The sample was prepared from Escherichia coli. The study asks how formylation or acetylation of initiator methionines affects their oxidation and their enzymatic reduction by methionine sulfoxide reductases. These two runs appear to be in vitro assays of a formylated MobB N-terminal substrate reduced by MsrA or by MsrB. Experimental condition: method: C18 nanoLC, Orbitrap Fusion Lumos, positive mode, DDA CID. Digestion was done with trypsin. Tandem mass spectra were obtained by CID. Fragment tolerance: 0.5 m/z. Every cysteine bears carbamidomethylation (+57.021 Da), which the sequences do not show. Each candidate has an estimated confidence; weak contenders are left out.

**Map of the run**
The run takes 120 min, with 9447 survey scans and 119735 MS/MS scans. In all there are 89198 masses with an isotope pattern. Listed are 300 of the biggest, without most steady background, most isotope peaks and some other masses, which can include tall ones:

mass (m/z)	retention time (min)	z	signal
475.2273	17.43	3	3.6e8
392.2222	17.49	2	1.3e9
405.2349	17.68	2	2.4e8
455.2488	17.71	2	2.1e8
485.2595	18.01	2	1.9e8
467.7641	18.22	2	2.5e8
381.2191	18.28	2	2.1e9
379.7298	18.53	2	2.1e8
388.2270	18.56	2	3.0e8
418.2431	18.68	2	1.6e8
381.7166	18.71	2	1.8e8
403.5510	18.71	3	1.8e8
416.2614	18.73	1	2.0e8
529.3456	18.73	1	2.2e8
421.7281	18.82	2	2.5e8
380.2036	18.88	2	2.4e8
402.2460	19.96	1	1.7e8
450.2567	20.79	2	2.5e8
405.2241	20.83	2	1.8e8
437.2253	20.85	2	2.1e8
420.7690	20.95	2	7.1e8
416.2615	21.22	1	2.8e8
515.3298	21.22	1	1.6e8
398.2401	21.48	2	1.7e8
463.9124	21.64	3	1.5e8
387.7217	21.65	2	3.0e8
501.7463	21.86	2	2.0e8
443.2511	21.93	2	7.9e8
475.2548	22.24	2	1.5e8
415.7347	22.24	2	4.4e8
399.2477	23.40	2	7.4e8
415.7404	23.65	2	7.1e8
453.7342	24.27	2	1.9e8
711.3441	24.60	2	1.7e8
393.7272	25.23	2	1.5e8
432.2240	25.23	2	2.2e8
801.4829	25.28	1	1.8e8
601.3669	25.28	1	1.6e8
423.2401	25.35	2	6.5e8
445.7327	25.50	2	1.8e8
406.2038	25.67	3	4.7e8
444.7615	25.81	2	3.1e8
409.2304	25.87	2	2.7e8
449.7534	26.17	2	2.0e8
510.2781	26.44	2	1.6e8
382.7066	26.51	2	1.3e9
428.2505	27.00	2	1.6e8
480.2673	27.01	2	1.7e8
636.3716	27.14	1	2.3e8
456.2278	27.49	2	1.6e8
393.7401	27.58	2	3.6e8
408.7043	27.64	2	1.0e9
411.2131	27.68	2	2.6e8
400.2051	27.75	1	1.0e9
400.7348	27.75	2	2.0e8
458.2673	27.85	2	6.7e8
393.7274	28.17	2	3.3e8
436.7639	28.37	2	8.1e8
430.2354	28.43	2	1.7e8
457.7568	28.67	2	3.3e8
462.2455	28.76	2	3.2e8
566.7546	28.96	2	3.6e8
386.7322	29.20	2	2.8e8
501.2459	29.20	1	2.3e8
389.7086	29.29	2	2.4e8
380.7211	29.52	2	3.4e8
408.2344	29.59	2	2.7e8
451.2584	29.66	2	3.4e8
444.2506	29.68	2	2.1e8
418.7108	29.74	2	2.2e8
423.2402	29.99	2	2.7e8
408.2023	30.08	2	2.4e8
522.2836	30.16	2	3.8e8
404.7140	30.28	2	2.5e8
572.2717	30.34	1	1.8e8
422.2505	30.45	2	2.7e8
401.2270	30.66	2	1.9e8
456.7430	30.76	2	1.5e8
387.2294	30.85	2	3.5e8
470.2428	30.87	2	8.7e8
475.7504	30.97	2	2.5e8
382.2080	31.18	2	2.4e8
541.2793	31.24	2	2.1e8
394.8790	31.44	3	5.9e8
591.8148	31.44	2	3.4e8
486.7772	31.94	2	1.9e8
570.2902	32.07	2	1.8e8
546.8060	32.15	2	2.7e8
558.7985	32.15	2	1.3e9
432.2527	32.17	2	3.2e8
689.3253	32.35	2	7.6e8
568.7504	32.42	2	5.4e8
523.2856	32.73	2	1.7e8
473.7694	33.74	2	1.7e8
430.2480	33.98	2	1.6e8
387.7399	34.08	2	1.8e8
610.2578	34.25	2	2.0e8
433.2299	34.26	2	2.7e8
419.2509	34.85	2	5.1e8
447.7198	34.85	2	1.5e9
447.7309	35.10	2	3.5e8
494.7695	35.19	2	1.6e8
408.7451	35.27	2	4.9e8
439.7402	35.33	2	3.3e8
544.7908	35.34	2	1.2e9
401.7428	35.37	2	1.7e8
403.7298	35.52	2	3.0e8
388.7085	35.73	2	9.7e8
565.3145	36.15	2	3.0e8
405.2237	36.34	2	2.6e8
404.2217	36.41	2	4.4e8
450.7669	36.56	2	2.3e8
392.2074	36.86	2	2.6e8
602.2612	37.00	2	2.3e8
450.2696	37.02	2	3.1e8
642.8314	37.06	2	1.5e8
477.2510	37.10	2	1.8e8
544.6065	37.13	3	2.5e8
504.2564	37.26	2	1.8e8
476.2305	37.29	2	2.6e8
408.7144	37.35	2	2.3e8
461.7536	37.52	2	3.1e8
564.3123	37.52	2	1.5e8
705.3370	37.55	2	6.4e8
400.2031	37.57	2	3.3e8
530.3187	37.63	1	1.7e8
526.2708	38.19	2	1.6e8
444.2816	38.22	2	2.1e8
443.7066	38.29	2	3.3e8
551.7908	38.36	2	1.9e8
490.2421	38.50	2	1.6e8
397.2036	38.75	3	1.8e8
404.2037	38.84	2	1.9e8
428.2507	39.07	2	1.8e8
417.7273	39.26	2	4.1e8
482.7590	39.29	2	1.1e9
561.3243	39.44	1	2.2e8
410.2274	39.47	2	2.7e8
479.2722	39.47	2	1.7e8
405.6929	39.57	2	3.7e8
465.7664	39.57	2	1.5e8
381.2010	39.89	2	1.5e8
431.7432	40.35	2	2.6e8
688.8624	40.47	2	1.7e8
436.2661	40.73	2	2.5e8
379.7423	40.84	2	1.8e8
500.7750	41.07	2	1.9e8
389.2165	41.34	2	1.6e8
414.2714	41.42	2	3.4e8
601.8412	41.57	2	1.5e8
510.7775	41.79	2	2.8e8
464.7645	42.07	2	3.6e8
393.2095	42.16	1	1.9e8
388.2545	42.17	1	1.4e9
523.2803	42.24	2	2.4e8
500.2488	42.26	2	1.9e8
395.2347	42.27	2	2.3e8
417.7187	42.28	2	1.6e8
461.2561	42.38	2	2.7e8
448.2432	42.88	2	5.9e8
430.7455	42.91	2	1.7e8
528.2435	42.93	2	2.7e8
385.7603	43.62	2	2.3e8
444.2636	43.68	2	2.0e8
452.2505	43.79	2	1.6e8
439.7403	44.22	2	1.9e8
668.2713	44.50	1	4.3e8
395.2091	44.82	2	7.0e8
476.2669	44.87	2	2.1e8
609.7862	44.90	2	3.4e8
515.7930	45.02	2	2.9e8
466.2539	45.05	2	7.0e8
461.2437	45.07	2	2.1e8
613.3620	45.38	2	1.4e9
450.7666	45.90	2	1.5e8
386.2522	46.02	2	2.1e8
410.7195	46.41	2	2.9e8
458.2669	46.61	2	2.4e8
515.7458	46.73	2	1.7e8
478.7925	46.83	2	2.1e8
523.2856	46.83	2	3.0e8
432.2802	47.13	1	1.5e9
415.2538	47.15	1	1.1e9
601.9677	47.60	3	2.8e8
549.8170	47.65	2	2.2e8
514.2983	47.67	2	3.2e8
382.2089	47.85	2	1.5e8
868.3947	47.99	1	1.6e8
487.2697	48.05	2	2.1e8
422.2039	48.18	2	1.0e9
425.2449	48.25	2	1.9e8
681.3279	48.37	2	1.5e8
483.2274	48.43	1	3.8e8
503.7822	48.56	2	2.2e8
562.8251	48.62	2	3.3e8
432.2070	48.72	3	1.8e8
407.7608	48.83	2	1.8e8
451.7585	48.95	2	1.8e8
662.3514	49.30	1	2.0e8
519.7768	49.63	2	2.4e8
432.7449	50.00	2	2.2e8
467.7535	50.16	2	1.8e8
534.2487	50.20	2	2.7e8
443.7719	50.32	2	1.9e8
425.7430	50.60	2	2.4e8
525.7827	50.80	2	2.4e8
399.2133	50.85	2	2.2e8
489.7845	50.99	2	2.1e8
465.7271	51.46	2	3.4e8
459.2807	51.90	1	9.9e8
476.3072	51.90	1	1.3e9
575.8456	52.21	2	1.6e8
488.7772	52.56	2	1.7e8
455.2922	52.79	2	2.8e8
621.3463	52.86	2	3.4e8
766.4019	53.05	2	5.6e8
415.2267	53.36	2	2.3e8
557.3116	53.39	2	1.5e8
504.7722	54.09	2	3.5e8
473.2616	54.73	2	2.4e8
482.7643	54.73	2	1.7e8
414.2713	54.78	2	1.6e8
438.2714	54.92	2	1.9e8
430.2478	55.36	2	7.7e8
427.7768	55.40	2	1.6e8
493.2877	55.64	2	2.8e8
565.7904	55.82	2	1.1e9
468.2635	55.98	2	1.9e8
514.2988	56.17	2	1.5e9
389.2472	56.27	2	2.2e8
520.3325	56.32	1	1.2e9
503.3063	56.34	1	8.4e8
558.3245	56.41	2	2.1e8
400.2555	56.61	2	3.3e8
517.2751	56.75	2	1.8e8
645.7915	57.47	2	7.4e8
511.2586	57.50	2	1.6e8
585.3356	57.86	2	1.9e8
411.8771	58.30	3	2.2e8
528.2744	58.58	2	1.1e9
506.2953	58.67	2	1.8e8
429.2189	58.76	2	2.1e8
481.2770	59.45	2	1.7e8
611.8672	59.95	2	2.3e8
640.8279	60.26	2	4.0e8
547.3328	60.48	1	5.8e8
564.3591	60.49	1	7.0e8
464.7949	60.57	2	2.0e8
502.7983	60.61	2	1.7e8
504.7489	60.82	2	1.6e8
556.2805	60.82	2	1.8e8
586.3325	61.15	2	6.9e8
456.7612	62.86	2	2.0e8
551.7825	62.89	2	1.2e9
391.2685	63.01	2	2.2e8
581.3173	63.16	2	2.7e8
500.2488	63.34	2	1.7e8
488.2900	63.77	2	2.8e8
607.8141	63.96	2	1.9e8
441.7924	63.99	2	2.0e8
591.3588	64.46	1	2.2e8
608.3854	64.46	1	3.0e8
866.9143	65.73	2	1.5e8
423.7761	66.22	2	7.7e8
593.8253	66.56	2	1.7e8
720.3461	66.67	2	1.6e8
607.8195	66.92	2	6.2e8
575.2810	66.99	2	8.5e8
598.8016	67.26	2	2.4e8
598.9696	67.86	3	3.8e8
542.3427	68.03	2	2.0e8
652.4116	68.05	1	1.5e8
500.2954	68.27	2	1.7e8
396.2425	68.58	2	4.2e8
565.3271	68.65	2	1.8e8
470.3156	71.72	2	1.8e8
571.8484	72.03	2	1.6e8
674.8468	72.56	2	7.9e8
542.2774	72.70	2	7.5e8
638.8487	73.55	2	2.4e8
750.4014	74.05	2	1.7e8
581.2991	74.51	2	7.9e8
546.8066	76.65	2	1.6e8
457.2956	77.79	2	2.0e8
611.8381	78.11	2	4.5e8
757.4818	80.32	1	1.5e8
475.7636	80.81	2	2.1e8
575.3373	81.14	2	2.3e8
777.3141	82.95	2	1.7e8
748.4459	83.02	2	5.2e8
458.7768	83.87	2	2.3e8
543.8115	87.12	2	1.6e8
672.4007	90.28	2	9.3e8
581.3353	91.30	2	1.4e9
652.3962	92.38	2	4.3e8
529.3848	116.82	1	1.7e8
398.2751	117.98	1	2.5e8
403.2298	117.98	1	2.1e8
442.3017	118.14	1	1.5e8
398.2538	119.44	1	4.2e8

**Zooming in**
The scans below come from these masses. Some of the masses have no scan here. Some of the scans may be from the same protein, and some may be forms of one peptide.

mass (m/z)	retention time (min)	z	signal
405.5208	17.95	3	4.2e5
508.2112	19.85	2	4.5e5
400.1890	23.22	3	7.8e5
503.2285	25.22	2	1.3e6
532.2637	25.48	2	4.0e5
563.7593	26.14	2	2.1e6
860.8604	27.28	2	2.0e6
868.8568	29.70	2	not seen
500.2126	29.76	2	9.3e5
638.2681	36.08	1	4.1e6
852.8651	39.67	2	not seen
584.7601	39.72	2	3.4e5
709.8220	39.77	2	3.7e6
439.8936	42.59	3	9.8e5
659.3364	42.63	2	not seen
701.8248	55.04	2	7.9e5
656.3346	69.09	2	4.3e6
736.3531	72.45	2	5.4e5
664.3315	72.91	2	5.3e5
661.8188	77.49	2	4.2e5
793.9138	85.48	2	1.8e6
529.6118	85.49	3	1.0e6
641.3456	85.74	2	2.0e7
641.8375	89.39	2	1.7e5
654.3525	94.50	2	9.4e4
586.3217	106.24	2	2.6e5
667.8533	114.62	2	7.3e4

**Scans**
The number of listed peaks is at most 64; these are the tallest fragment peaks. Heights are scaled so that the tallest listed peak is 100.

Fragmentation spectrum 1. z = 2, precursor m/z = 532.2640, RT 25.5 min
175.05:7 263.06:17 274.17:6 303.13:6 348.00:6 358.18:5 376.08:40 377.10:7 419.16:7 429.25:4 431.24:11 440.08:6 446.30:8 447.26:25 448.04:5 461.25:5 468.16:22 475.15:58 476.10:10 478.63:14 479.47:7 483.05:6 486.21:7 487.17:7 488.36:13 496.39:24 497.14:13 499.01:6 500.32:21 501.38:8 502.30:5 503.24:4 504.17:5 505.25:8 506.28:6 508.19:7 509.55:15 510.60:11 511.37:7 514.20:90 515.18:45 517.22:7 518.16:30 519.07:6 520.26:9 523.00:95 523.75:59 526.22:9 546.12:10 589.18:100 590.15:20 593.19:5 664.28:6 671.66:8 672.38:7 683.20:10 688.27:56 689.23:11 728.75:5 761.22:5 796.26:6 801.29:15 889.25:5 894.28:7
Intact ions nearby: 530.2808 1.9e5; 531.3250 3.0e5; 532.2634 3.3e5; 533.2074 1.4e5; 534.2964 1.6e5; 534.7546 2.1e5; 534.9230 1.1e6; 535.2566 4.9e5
Peptide: M(ox)DLVASQQR
Confidence in the match: 0.99
Protein: Miniconductance mechanosensitive channel MscM (mscM, P39285)
Annotation:
y1 175.05
y2 303.13
y3 431.24
y4 518.16
y5 589.18
y6 688.27
y7 801.29
b2 263.06
b3 376.08
b4 475.15
b5 546.12
b7 761.22
b8 889.25
b3-18 358.18
a3 348.00
p-18^2 523.00
b3 13C 377.10
b4 13C 476.10
y4 13C 519.07
y5 13C 590.15
y6 13C 689.23

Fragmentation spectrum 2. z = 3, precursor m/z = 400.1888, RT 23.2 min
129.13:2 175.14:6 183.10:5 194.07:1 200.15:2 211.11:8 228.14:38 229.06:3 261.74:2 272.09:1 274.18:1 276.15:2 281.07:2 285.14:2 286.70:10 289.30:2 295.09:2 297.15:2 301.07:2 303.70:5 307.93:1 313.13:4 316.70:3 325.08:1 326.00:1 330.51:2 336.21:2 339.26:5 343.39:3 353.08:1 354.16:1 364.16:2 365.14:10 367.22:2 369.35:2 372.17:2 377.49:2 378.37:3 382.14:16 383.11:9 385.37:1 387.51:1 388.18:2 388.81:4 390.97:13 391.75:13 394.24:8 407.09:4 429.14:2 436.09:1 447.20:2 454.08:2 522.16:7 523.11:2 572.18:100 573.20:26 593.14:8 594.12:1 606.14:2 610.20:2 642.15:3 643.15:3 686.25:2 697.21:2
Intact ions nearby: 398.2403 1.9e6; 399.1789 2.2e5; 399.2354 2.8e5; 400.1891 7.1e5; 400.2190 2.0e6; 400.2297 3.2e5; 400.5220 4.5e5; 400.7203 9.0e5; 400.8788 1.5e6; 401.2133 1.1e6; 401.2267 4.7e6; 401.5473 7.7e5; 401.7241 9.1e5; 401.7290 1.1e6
Peptide: AKDYQADMTR
Confidence in the match: 0.99
Protein: Uncharacterized protein YgeY (ygeY, P65809)
Annotation:
y1 175.14
y2 276.15
y3 407.09
y4 522.16
y5 593.14
b2 200.15
b5 606.14
b5^2 303.70
b6^2 339.26
b2-17 183.10
y4 13C 523.11
y5 13C 594.12

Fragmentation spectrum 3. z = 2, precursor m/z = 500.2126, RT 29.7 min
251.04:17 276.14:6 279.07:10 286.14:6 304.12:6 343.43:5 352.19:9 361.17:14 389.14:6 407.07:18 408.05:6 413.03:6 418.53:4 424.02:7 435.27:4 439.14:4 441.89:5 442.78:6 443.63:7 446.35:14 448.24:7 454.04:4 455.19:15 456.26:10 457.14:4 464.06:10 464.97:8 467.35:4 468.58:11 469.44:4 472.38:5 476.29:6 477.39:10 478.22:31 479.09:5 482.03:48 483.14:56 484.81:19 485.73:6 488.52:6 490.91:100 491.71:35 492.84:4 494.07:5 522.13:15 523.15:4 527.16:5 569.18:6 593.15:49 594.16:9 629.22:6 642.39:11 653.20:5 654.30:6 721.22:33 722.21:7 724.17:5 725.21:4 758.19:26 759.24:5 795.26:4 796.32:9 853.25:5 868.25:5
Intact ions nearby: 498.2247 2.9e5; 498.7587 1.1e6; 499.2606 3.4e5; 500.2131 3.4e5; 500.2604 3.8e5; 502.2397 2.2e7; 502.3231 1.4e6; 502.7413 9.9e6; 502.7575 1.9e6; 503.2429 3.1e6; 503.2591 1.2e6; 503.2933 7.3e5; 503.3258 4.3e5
Compared with scan 2, the neutral mass is about 199.13 Da lighter. Shared peaks include that scan's y2, y4 and y5.
Peptide: DYQADMTR
Confidence in the match: 0.99
Protein: Uncharacterized protein YgeY (ygeY, P65809)
Annotation:
y2 276.14
y4 522.13
y5 593.15
y6 721.22
y6^2 361.17
b2 279.07
b4 478.22
b6 724.17
y6-18^2 352.19
a2 251.04
b3 or y3 407.07
p-18^2 490.91
b4 13C 479.09
y4 13C 523.15
y5 13C 594.16
y6 13C 722.21

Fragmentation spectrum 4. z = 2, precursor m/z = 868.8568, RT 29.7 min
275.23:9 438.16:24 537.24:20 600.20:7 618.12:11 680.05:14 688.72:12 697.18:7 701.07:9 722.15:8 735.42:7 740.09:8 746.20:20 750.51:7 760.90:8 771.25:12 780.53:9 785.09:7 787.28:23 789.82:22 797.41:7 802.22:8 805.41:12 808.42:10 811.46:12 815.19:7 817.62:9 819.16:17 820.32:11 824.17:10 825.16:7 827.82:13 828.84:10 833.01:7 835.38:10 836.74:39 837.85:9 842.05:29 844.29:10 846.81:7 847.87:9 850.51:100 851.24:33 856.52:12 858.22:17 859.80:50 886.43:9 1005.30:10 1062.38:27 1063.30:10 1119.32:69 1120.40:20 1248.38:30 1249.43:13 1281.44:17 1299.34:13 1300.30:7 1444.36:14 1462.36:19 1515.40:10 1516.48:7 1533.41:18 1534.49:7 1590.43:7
Peptide: GTSDQEGGM(diox)ASM(ox)VYAGK
Confidence in the match: 0.90
Protein: Uncharacterized protein YgeY (ygeY, P65809)
Annotation:
y4 438.16
y5 537.24
y7 771.25
y9 1005.30
y10 1062.38
y11 1119.32
y12 1248.38
y13^2 688.72
y14^2 746.20
y15^2 789.82
b6 618.12
b13 1299.34
b14 1462.36
b15 1533.41
b16 1590.43
b6-18 600.20
b13-18 1281.44
b14-18 1444.36
b15-18 1515.40
p-18^2 859.80
y10 13C 1063.30
y11 13C 1120.40
y12 13C 1249.43
b13 13C 1300.30
b15 13C 1534.49

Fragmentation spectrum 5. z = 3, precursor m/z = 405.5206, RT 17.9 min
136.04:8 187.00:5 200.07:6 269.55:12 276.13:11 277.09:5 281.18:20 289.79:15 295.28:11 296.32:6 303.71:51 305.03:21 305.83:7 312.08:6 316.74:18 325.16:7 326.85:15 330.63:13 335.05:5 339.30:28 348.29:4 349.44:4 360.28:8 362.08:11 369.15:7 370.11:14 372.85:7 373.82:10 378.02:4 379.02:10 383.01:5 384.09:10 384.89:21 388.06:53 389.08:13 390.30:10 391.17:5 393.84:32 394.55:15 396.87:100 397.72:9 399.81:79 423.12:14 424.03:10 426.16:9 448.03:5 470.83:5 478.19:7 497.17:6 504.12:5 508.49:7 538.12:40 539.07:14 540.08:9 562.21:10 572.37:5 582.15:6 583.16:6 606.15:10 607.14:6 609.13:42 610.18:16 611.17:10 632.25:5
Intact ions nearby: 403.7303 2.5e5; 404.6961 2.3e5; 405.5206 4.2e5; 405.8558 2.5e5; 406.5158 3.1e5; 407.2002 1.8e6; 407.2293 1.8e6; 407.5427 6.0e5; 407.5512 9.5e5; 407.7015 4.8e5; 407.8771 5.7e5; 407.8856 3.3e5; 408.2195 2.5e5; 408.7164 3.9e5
Against scan 2, this peptide measures about 16.00 Da heavier. Shared peaks include scan 2's b2, b5, b5^2, b6^2 and y2. Moved by the same mass: that scan's y3 to 423.12, y4 to 538.12, y5 to 609.13.
Peptide: AKDYQADM(ox)TR
Confidence in the match: 0.99
Protein: Uncharacterized protein YgeY (ygeY, P65809)
Annotation:
y2 276.13
y3 423.12
y4 538.12
y4^2 269.55
y5 609.13
y5^2 305.03
y6^2 369.15
y9^2 572.37
b2 200.07
b4 478.19
b5 606.15
b5^2 303.71
b6^2 339.30
b7^2 396.87
p-18^3 399.81
Imm-Y 136.04
y4 13C 539.07
y5 13C 610.18

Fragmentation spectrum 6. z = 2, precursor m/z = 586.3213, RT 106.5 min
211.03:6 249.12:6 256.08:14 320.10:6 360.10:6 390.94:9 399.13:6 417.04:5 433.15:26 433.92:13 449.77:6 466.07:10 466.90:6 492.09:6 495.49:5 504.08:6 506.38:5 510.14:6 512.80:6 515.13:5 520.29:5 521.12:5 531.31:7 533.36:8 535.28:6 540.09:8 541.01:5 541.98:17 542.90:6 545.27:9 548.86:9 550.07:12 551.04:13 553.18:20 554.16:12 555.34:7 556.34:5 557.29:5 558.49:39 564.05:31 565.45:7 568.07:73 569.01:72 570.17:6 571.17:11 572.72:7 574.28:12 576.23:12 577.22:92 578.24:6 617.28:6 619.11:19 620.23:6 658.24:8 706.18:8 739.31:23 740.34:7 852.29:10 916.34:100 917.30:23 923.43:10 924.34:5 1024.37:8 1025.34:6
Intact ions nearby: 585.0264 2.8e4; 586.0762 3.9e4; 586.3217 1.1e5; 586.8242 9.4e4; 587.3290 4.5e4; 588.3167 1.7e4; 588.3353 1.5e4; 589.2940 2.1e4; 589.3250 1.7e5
Peptide: AAIPLSWLATE
Confidence in the match: 0.99
Protein: Uncharacterized protein YgeY (ygeY, P65809)
Annotation:
y2 249.12
y3 320.10
y4 433.15
y5 619.11
y6 706.18
y8 916.34
b3 256.08
b5 466.07
b6 553.18
b7 739.31
b8 852.29
b9 923.43
b10 1024.37
b6-18 535.28
p-18^2 577.22
y5 13C 620.23
b7 13C 740.34
y8 13C 917.30
b9 13C 924.34
b10 13C 1025.34

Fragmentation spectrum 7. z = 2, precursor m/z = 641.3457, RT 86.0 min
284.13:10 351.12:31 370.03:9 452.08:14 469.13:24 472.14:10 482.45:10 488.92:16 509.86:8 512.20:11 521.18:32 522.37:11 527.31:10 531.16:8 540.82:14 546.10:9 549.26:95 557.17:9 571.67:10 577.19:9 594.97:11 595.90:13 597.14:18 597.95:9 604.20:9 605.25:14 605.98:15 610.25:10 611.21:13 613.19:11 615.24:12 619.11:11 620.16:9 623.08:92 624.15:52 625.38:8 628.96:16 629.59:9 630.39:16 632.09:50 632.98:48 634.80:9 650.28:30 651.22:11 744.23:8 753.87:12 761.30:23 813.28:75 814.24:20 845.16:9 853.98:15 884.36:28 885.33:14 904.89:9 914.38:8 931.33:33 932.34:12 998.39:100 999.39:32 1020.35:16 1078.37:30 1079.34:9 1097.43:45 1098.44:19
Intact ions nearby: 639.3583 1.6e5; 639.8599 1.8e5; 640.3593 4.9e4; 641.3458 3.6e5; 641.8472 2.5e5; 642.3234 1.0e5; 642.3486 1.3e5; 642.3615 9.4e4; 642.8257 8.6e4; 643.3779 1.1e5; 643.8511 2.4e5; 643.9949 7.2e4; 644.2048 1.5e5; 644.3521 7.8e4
Peptide: ALVNAYEGLFGK
Confidence in the match: 0.99
Protein: Uncharacterized protein YgeY (ygeY, P65809)
Annotation:
y3 351.12
y5 521.18
y6 650.28
y7 813.28
y8 884.36
y9 998.39
y10 1097.43
y10^2 549.26
b3 284.13
b5 469.13
b7 761.30
b9 931.33
b10 1078.37
b5-17 452.08
b6-17 615.24
b7-17 744.23
b9-17 914.38
a4 370.03
p-18^2 632.09
y5 13C 522.37
y6 13C 651.22
y7 13C 814.24
y8 13C 885.33
b9 13C 932.34
y9 13C 999.39
b10 13C 1079.34
y10 13C 1098.44

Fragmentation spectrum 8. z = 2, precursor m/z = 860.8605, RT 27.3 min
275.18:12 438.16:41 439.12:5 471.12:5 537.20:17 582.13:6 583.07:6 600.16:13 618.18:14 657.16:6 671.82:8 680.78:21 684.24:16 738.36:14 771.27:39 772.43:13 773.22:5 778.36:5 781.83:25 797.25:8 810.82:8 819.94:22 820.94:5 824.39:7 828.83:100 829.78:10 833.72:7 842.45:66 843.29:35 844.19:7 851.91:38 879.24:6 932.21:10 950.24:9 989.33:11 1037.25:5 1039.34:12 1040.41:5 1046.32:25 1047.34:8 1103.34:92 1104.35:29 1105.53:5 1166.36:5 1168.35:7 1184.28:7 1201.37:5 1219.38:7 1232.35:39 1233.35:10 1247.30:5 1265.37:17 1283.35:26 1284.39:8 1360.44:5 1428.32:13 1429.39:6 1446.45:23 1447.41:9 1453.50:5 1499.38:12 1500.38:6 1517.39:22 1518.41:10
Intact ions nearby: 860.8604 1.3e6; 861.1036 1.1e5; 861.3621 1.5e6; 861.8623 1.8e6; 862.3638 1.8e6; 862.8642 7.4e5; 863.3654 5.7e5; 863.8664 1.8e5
Compared with scan 4, this peptide measures about 15.99 Da lighter. The peaks in common include scan 4's b6, y4, y5 and y7. Shifted by that mass: that scan's b13 to 1283.35, b14 to 1446.45, b15 to 1517.39, y9 to 989.33, y10 to 1046.32.
Peptide: GTSDQEGGM(ox)ASM(ox)VYAGK
Confidence in the match: 0.99
Protein: Uncharacterized protein YgeY (ygeY, P65809)
Annotation:
y3 275.18
y4 438.16
y5 537.20
y6 684.24
y7 771.27
y8 842.45
y9 989.33
y10 1046.32
y11 1103.34
y12 1232.35
y13 1360.44
y13^2 680.78
y14^2 738.36
y15^2 781.83
b6 618.18
b9 879.24
b10 950.24
b11 1037.25
b12 1184.28
b13 1283.35
b14 1446.45
b15 1517.39
y8-18 824.39
y13-18^2 671.82
b5-18 471.12
b6-18 600.16
b7-18 657.16
b10-18 932.21
b12-18 1166.36
b13-18 1265.37
p-18^2 851.91
y4 13C 439.12
y7 13C 772.43
y8 13C 843.29
y10 13C 1047.34
y11 13C 1104.35
y12 13C 1233.35
b13 13C 1284.39
b14 13C 1447.41
b15 13C 1518.41

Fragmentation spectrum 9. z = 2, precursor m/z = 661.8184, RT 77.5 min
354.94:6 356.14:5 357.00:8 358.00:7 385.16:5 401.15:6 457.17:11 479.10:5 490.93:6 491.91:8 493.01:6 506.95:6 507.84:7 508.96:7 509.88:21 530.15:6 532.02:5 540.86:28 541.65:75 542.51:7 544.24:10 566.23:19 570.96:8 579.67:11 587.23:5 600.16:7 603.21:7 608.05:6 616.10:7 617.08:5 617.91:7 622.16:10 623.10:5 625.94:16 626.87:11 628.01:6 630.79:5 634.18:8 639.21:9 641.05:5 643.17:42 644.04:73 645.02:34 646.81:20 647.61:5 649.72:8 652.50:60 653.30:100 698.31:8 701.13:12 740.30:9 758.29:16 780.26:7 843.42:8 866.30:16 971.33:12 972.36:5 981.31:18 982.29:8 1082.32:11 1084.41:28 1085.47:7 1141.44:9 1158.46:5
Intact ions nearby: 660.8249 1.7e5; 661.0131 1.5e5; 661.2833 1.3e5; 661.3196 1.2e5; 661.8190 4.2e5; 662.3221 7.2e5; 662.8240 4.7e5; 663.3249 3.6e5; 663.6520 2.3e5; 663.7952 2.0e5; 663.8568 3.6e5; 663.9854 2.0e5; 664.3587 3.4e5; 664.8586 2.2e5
Peptide: VEIDPM(ox)GNVLGY
Confidence in the match: 0.95
Protein: Uncharacterized protein YgeY (ygeY, P65809)
Annotation:
y6 622.16
y8 866.30
y9 981.31
b4 457.17
b6 701.13
b7 758.29
b9 971.33
b10 1084.41
b11 1141.44
b7-18 740.30
p-18^2 652.50
y6 13C 623.10
b9 13C 972.36
y9 13C 982.29
b10 13C 1085.47

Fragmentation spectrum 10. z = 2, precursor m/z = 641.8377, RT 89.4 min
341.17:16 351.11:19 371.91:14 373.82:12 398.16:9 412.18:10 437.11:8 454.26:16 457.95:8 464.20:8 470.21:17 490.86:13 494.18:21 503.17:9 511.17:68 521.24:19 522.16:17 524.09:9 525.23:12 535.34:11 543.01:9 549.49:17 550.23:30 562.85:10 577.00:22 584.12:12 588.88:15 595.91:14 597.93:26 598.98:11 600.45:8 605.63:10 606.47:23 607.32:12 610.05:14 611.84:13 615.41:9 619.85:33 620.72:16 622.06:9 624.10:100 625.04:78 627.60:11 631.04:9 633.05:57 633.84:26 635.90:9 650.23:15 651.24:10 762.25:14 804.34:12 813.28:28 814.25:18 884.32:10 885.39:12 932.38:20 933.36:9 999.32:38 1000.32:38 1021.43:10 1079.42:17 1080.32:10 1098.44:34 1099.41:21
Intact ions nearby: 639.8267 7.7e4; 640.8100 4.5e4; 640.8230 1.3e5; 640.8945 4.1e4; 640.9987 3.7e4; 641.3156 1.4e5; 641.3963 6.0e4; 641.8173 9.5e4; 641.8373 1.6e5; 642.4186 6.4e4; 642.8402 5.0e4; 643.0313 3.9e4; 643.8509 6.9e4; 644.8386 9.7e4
Against scan 7, this peptide measures about 0.98 Da heavier. Recurring here: scan 7's y3, y5, y6, y7 and y8.
Peptide: ALVN(deam)AYEGLFGK
Confidence in the match: 0.90
Protein: Uncharacterized protein YgeY (ygeY, P65809)
Annotation:
y3 351.11
y4 464.20
y5 521.24
y6 650.23
y7 813.28
y8 884.32
y9 999.32
y10 1098.44
y11^2 606.47
b5 470.21
b7 762.25
b9 932.38
b10 1079.42
y5-18 503.17
p-18^2 633.05
y7 13C 814.25
b9 13C 933.36
b10 13C 1080.32
y10 13C 1099.41

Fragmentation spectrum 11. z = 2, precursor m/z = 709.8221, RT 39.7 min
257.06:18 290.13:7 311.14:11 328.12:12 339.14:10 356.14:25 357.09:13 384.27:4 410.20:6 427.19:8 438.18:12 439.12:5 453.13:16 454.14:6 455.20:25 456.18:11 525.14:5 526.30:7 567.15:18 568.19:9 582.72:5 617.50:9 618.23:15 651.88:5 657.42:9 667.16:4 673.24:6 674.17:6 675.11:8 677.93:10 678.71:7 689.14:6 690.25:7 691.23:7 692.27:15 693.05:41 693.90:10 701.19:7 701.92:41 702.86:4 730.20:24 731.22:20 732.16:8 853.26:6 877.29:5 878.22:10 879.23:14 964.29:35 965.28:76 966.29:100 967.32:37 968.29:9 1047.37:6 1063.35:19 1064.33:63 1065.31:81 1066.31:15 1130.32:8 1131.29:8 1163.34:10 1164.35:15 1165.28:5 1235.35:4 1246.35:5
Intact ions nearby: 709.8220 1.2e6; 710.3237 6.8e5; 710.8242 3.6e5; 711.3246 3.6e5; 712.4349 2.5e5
Peptide: ANAVVSM(ox)YNYDR
Confidence in the match: 0.99
Protein: Uncharacterized protein YgeY (ygeY, P65809)
Annotation:
y2 290.13
y3 453.13
y4 567.15
y5 730.20
y6 877.29
y7 964.29
y8 1063.35
y10^2 617.50
y11^2 674.17
b3 257.06
b4 356.14
b5 455.20
b7 689.14
b9 966.29
b4-17 339.14
b5-17 438.18
b6-17 525.14
a4 328.12
a5 427.19
y3 13C 454.14
b9 13C 967.32

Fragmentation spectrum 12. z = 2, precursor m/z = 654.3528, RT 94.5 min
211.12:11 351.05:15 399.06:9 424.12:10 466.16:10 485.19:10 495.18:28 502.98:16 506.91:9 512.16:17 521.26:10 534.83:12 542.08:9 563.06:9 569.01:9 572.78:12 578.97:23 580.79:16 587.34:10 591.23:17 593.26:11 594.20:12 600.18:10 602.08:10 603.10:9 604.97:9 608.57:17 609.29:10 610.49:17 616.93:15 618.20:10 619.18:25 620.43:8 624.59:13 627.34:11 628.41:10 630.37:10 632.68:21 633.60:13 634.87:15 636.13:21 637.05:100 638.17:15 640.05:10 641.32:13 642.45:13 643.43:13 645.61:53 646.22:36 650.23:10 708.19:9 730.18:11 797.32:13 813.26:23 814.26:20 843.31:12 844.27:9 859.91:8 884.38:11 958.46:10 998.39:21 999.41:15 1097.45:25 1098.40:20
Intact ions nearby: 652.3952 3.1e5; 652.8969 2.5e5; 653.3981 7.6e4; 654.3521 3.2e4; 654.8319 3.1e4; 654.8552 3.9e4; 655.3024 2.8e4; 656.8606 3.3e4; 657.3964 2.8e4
Compared with scan 7, this peptide measures about 26.01 Da heavier. The peaks in common include that scan's y3, y5, y6, y7, y8, y9 and y10. Shifted by that mass: scan 7's b5 to 495.18.
Peptide: (+26)-ALVNAYEGLFGK
Confidence in the match: 0.80
Not ruled out: something else 0.20
Protein: Uncharacterized protein YgeY (ygeY, P65809), if the peptide is right
Annotation:
y3 351.05
y5 521.26
y6 650.23
y7 813.26
y8 884.38
y9 998.39
y10 1097.45
b2 211.12
b4 424.12
b5 495.18
p-18^2 645.61
p-17^2 646.22
y9 13C 999.41
y10 13C 1098.40

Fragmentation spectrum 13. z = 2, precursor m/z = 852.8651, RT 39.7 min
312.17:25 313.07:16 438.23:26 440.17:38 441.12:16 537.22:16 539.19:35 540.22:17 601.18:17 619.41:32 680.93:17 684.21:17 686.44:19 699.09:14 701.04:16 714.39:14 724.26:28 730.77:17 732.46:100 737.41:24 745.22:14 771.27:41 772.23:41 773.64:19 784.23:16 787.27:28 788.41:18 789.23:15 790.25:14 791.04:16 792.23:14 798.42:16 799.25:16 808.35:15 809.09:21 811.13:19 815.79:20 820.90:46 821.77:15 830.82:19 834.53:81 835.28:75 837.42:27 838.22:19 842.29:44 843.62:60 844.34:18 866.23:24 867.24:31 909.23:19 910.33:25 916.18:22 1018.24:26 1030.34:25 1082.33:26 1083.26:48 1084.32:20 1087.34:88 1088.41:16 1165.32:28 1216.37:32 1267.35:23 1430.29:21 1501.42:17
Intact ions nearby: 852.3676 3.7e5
Relative to scan 8, the neutral mass is about 15.99 Da lighter. Recurring here: that scan's y4, y5, y6, y7 and y8. Moved by the same mass: scan 8's b13 to 1267.35, b15 to 1501.42, y10 to 1030.34, y11 to 1087.34, y12 to 1216.37.
Peptide: GTSDQEGGMASM(ox)VYAGK
Confidence in the match: 0.99
Protein: Uncharacterized protein YgeY (ygeY, P65809)
Annotation:
y4 438.23
y5 537.22
y6 684.21
y7 771.27
y8 842.29
y10 1030.34
y11 1087.34
y12 1216.37
y15^2 773.64
b13 1267.35
b15 1501.42
b6-17 601.18
b10-18 916.18
p-18^2 843.62
y11 13C 1088.41

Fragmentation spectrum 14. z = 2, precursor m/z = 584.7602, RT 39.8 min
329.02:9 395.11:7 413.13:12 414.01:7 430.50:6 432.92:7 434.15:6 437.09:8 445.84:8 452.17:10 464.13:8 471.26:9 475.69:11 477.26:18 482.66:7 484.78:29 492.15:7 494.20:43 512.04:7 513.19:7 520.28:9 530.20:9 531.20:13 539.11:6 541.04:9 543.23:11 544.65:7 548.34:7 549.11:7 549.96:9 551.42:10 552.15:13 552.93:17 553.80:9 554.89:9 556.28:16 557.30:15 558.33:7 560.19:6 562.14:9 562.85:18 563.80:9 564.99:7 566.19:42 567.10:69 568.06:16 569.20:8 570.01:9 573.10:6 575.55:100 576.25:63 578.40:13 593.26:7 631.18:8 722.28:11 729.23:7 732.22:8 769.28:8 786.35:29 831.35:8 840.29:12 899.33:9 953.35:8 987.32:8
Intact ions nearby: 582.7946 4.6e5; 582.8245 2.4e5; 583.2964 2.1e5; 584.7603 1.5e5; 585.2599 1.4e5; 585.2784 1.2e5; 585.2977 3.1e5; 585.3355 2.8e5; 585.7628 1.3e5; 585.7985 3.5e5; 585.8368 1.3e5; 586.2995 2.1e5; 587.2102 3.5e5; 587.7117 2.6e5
Peptide: SHLVTCAAM(ox)Y
Confidence in the match: 0.99
Protein: Uncharacterized protein YgeY (ygeY, P65809)
Annotation:
y2 329.02
y4 471.26
y5 631.18
y6 732.22
y7 831.35
b4 437.09
b7 769.28
b8 840.29
b9 987.32
b9^2 494.20
b5-18 520.28
p-18^2 575.55

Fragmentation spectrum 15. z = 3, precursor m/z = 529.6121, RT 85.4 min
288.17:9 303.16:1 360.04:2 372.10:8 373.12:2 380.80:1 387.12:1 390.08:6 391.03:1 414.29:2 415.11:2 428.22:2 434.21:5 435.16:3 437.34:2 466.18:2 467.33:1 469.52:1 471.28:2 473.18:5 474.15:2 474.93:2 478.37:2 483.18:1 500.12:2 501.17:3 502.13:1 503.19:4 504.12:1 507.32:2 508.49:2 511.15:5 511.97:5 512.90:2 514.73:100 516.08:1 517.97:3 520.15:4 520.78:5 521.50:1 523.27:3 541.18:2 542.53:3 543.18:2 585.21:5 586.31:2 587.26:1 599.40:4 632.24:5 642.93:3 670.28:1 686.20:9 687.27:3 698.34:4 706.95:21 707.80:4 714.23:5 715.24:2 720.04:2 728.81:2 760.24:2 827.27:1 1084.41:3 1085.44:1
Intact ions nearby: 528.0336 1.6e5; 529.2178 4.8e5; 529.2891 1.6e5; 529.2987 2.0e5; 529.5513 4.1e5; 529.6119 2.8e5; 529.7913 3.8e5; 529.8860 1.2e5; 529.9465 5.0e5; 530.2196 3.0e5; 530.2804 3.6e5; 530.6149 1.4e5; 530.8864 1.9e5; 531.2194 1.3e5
Peptide: M(ox)GPILGELQELSQR
Confidence in the match: 0.99
Protein: Uncharacterized protein YgeY (ygeY, P65809)
Annotation:
y3 390.08
y4 503.19
y5 632.24
y7^2 437.34
b6 585.21
b7 714.23
b8^2 414.29
b10 1084.41
b11^2 599.40
b12^2 642.93
b13^2 706.95
y3-18 372.10
a7 686.20
y3 13C 391.03
y4 13C 504.12
b6 13C 586.31
b7 13C 715.24
b10 13C 1085.44

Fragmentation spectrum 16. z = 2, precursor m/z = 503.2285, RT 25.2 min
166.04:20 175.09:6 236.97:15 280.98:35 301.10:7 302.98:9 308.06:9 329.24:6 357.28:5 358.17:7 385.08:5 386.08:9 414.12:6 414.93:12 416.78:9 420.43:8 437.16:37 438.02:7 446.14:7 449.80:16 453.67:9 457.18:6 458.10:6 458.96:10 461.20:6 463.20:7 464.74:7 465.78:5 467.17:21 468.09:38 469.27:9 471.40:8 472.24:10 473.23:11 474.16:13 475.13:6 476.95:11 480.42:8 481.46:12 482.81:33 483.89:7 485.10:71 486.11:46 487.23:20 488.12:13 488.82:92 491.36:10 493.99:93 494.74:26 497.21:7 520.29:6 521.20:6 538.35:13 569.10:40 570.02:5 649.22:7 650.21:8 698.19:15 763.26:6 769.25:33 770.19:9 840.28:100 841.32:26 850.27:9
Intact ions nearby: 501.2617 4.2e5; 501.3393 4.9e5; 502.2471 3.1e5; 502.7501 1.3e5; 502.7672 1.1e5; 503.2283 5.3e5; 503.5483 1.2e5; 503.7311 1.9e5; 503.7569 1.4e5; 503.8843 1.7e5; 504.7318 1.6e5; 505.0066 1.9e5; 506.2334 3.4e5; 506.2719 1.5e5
Compared with scan 14, the neutral mass is about 163.06 Da lighter. Recurring here: scan 14's b4, b7 and b8. Moved by the same mass: scan 14's y2 to 166.04 (y1 here), y4 to 308.06 (y3 here), y5 to 468.09 (y4 here), y6 to 569.10 (y5 here).
Peptide: SHLVTCAAM(ox)
Confidence in the match: 0.98
Protein: Uncharacterized protein YgeY (ygeY, P65809)
Annotation:
y1 166.04
y2 236.97
y3 308.06
y4 468.09
y5 569.10
b4 437.16
b5 538.35
b6 698.19
b7 769.25
b8 840.28
y6-18 650.21
y7-18 763.26
b5-18 520.29
p-18^2 493.99
b4 13C 438.02
y4 13C 469.27
y5 13C 570.02
b7 13C 770.19
b8 13C 841.32

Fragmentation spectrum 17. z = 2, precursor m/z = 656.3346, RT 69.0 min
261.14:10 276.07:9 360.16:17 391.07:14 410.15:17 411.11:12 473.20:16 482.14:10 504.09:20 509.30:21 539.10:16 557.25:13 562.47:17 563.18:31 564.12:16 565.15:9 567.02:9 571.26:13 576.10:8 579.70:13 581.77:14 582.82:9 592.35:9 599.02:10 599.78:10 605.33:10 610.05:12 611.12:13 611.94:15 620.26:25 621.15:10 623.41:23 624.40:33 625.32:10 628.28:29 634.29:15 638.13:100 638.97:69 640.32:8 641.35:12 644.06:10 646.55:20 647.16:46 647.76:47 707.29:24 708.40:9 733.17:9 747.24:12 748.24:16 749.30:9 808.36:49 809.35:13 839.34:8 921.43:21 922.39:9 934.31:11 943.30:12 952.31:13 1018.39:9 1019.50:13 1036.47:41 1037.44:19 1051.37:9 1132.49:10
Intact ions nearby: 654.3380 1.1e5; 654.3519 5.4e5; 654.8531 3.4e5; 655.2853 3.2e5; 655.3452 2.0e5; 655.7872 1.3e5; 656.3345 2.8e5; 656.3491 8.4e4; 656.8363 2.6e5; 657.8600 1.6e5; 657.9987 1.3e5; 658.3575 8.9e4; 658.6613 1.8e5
Peptide: M(ox)QDLTSFIVNK
Confidence in the match: 0.99
Protein: Uncharacterized protein YkgE (ykgE, P77252)
Annotation:
y2 261.14
y3 360.16
y4 473.20
y5 620.26
y6 707.29
y7 808.36
y8 921.43
y9 1036.47
b2 276.07
b3 391.07
b4 504.09
b7 839.34
b8 952.31
b9 1051.37
b8-18 934.31
p-18^2 647.16
y5 13C 621.15
y6 13C 708.40
y7 13C 809.35
y8 13C 922.39
y9 13C 1037.44

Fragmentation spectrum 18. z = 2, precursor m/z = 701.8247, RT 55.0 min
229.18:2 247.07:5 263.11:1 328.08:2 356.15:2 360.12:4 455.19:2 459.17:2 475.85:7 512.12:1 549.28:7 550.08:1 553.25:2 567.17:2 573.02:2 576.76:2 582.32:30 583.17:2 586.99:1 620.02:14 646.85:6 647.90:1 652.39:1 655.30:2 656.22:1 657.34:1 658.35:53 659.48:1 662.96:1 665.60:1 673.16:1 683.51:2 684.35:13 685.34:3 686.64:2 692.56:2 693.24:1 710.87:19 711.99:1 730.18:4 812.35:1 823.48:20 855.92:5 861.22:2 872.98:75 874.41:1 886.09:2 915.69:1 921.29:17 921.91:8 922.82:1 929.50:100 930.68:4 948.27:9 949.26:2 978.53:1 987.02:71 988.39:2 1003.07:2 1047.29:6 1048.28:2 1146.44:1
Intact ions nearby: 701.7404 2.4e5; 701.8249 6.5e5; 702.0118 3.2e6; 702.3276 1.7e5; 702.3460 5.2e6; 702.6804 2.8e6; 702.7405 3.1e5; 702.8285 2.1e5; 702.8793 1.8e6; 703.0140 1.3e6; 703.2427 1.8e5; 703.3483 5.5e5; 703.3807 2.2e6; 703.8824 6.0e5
Compared with scan 11, this peptide measures about 15.99 Da lighter. The peaks in common include scan 11's b5, y4 and y5. Shifted by that mass: scan 11's y6 to 861.22, y7 to 948.27, y8 to 1047.29.
Peptide: ANAVVSMYNYDR
Confidence in the match: 0.85
Not ruled out: something else 0.15
Protein: Uncharacterized protein YgeY (ygeY, P65809)
Annotation:
y4 567.17
y5 730.18
y6 861.22
y7 948.27
y8 1047.29
b5 455.19
y4-18 549.28
y7 13C 949.26
y8 13C 1048.28

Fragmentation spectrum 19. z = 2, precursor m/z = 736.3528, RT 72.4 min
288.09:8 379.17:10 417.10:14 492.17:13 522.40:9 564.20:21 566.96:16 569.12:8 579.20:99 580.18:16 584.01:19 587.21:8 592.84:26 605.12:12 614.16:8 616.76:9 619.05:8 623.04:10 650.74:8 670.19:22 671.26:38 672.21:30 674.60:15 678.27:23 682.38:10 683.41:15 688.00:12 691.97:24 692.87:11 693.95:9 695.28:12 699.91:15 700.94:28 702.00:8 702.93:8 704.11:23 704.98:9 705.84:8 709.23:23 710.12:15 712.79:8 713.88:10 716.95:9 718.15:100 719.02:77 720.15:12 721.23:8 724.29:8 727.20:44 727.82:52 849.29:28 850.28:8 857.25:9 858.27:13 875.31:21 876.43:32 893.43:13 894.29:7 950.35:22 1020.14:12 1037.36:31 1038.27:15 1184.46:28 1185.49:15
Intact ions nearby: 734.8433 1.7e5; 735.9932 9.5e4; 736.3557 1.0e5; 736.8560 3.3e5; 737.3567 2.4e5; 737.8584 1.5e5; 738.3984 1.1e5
Peptide: WTFSTNGVSIM(ox)GR
Confidence in the match: 0.99
Protein: Uncharacterized protein YgeY (ygeY, P65809)
Annotation:
y3 379.17
y4 492.17
y5 579.20
y6 678.27
y8 849.29
y9 950.35
y10 1037.36
y11 1184.46
y11^2 592.84
b2 288.09
b5 623.04
b8 893.43
b3-18 417.10
b5-18 605.12
b8-18 875.31
a6 709.23
p-18^2 727.20
y5 13C 580.18
y8 13C 850.28
b8 13C 894.29
y10 13C 1038.27
y11 13C 1185.49

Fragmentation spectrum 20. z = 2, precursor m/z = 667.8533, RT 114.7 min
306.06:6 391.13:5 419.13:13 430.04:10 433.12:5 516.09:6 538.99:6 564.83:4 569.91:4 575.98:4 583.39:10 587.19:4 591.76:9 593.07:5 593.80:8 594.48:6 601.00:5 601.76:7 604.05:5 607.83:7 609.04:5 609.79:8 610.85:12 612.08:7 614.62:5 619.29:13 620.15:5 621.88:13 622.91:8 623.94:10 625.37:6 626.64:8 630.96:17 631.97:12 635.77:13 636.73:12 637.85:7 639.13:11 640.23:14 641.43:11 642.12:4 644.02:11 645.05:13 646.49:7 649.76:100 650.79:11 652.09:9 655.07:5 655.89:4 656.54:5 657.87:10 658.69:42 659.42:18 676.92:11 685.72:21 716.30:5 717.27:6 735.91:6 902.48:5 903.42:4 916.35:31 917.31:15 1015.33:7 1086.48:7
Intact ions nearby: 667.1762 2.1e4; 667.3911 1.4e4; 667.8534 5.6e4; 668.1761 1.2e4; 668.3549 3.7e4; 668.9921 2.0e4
Compared with scan 6, this peptide measures about 163.06 Da heavier. Recurring here: that scan's y4, y5 and y8. Shifted by that mass: scan 6's b3 to 419.13 (b4 here), b6 to 716.30 (b7 here), b7 to 902.48 (b8 here), b9 to 1086.48 (b10 here).
Peptide: YAAIPLSWLATE
Confidence in the match: 0.99
Protein: Uncharacterized protein YgeY (ygeY, P65809)
Annotation:
y4 433.12
y5 619.29
y8 916.35
b3 306.06
b4 419.13
b5 516.09
b7 716.30
b8 902.48
b10 1086.48
a4 391.13
p-18^2 658.69
y5 13C 620.15
y8 13C 917.31

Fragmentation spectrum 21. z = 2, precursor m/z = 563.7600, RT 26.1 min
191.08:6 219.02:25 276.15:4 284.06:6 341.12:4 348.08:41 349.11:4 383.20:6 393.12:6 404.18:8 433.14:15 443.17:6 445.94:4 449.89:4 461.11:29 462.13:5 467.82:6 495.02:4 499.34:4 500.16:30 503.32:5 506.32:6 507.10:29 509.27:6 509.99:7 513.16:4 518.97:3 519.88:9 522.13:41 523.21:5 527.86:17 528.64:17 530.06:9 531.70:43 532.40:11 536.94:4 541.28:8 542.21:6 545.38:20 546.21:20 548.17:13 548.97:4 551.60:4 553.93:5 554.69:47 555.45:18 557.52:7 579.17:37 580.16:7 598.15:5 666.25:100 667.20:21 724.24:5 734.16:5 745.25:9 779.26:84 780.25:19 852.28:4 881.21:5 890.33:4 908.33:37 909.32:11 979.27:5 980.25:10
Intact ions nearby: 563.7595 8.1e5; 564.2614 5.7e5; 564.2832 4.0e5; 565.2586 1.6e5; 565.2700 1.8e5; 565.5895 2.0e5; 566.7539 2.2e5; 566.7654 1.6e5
Peptide: M(ox)AEISGEM(ox)VK
Confidence in the match: 0.99
Protein: Uncharacterized protein YkgE (ykgE, P77252)
Annotation:
y3 393.12
y4 522.13
y5 579.17
y6 666.25
y7 779.26
y8 908.33
b2 219.02
b3 348.08
b4 461.11
b5 548.17
b7 734.16
b8 881.21
b9 980.25
y8-18 890.33
b4-18 443.17
b5-18 530.06
a2 191.08
a4 433.14
p-18^2 554.69
b4 13C 462.13
y4 13C 523.21
b5 13C 548.97
y5 13C 580.16
y6 13C 667.20
y7 13C 780.25
y8 13C 909.32

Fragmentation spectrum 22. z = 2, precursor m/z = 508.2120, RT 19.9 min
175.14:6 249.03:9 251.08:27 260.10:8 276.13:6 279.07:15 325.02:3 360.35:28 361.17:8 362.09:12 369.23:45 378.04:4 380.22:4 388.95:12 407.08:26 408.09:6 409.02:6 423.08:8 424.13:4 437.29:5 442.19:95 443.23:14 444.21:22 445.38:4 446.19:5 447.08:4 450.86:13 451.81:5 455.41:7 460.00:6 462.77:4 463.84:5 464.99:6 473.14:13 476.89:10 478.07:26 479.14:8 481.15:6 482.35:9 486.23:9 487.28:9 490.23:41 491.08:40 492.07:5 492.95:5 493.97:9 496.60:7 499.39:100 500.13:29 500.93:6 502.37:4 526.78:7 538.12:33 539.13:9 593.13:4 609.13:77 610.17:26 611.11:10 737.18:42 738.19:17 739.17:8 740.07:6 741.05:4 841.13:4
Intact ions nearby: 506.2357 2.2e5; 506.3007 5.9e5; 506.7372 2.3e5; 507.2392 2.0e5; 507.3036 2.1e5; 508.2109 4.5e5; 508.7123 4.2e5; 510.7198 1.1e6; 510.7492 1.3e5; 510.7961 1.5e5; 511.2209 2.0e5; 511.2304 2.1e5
Compared with scan 3, this peptide measures about 16.00 Da heavier. The peaks in common include that scan's b2, b4 and y2. Moved by the same mass, divided by the ion's charge: scan 3's y4 to 538.12, y5 to 609.13, y6 to 737.18, y6^2 to 369.23.
Peptide: DYQADM(ox)TR
Confidence in the match: 0.99
Protein: Uncharacterized protein YgeY (ygeY, P65809)
Annotation:
y1 175.14
y2 276.13
y3 423.08
y4 538.12
y5 609.13
y6 737.18
y6^2 369.23
y7^2 450.86
b2 279.07
b3 407.08
b4 478.07
b5 593.13
b7 841.13
b3-18 388.95
b4-18 460.00
a2 251.08
p-18^2 499.39
b3 13C 408.09
b4 13C 479.14
y4 13C 539.13
y5 13C 610.17
y6 13C 738.19

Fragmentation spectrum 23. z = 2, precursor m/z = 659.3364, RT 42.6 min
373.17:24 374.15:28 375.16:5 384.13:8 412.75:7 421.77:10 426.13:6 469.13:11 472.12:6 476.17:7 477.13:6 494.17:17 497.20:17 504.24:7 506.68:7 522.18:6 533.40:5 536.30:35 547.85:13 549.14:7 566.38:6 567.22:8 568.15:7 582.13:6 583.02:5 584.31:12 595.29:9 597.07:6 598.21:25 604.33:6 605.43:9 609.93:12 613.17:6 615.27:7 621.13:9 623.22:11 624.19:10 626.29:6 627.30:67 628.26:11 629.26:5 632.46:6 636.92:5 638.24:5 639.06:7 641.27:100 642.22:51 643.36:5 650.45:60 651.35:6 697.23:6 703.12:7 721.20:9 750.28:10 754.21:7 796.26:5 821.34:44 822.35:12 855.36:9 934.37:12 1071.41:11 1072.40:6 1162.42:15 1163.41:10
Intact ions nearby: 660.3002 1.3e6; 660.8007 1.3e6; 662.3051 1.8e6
Peptide: VM(ox)HIAEVLM(ox)SR
Confidence in the match: 0.99
Protein: Uncharacterized protein YkgE (ykgE, P77252)
Annotation:
y4 522.18
y5 621.13
y6 750.28
y7 821.34
y8 934.37
y9 1071.41
y9^2 536.30
y10^2 609.93
b3 384.13
b4 497.20
b6 697.23
b7 796.26
y4-18 504.24
a4 469.13
p-18^2 650.45
y7 13C 822.35
y9 13C 1072.40

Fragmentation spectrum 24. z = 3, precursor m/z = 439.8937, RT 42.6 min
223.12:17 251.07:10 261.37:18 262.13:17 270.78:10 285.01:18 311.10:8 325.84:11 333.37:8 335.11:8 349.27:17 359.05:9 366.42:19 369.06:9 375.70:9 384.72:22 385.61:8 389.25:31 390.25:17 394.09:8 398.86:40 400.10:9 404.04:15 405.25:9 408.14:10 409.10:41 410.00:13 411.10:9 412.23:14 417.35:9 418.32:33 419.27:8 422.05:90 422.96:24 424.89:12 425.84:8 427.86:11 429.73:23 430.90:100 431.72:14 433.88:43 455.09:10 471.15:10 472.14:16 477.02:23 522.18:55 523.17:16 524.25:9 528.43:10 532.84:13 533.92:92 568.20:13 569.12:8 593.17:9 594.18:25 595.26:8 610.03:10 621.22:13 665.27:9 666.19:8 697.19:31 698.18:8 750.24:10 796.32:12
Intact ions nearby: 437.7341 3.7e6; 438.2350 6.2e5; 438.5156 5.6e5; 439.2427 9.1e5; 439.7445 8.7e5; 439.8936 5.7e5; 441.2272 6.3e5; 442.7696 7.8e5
Same neutral mass as scan 23, in a different charge state and at about the same time. Recurring here: scan 23's b6, b7, y4, y5, y6 and y10^2.
Peptide: VM(ox)HIAEVLM(ox)SR
Confidence in the match: 0.99
Protein: Uncharacterized protein YkgE (ykgE, P77252)
Annotation:
y3 409.10
y4 522.18
y5 621.22
y5^2 311.10
y6 750.24
y6^2 375.70
y10^2 610.03
b5 568.20
b6 697.19
b6^2 349.27
b7 796.32
b7^2 398.86
b8^2 455.09
p-18^3 433.88
y3 13C 410.00
y4 13C 523.17
b6 13C 698.18

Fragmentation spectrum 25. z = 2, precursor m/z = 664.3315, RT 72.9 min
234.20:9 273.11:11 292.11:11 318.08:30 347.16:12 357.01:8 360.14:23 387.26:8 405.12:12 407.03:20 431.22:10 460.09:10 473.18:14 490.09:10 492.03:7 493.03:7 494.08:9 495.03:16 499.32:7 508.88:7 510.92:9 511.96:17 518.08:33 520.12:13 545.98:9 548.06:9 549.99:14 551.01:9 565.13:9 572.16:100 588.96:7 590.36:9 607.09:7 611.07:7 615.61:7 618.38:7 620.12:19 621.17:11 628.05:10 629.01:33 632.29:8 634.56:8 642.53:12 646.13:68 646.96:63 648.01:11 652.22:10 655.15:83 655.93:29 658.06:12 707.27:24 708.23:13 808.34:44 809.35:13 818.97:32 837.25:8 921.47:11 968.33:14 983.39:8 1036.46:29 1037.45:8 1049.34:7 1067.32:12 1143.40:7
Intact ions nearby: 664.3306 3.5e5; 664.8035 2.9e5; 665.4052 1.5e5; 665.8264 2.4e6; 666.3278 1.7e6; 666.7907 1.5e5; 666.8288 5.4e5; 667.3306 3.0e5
Against scan 17, this peptide measures about 15.99 Da heavier. Recurring here: that scan's y3, y4, y6, y7, y8 and y9. Shifted by that mass: scan 17's b2 to 292.11, b3 to 407.03, b4 to 520.12, b8 to 968.33, b9 to 1067.32.
Peptide: M(diox)QDLTSFIVNK
Confidence in the match: 0.90
Protein: Uncharacterized protein YkgE (ykgE, P77252)
Annotation:
y3 360.14
y4 473.18
y6 707.27
y7 808.34
y8 921.47
y9 1036.46
b2 292.11
b3 407.03
b4 520.12
b8 968.33
b9 1067.32
b7-18 837.25
b9-18 1049.34
a4 492.03
p-18^2 655.15
y7 13C 809.35
y9 13C 1037.45

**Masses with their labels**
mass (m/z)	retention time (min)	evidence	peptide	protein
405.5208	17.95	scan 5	AKDYQADM(ox)TR	ygeY
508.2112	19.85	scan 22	DYQADM(ox)TR	ygeY
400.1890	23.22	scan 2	AKDYQADMTR	ygeY
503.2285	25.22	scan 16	SHLVTCAAM(ox)	ygeY
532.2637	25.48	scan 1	M(ox)DLVASQQR	mscM
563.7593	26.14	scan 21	M(ox)AEISGEM(ox)VK	ykgE
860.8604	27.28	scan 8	GTSDQEGGM(ox)ASM(ox)VYAGK	ygeY
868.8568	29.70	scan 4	GTSDQEGGM(diox)ASM(ox)VYAGK	ygeY
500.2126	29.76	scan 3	DYQADMTR	ygeY
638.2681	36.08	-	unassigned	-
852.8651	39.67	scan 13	GTSDQEGGMASM(ox)VYAGK	ygeY
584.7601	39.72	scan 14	SHLVTCAAM(ox)Y	ygeY
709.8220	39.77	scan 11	ANAVVSM(ox)YNYDR	ygeY
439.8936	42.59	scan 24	VM(ox)HIAEVLM(ox)SR	ykgE
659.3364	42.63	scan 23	VM(ox)HIAEVLM(ox)SR	ykgE
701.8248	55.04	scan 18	ANAVVSMYNYDR	ygeY
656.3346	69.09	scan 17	M(ox)QDLTSFIVNK	ykgE
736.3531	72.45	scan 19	WTFSTNGVSIM(ox)GR	ygeY
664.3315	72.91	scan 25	M(diox)QDLTSFIVNK	ykgE
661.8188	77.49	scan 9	VEIDPM(ox)GNVLGY	ygeY
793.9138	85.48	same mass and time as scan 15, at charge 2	M(ox)GPILGELQELSQR	ygeY
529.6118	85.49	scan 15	M(ox)GPILGELQELSQR	ygeY
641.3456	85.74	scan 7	ALVNAYEGLFGK	ygeY
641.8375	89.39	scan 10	ALVN(deam)AYEGLFGK	ygeY
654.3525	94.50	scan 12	(+26)-ALVNAYEGLFGK (uncertain)	ygeY, if the peptide is right
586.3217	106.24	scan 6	AAIPLSWLATE	ygeY
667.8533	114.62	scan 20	YAAIPLSWLATE	ygeY

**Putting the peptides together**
- Scans 2, 3, 4, 5, 6, 7, 8, 9, 10, 11, 13, 14, 15, 16, 18, 19, 20 and 22: 12 peptides of Uncharacterized protein YgeY (ygeY, P65809). These scans cover residues 14-23, 57-68, 111-127, 214-227, 288-299, 327-338, 345-357 and 383-403 of its 403 residues. Scan 12 may belong here too.
- Scans 17, 21, 23, 24 and 25: 3 peptides of Uncharacterized protein YkgE (ykgE, P77252). These scans cover residues 108-118, 182-191 and 229-239 of its 239 residues.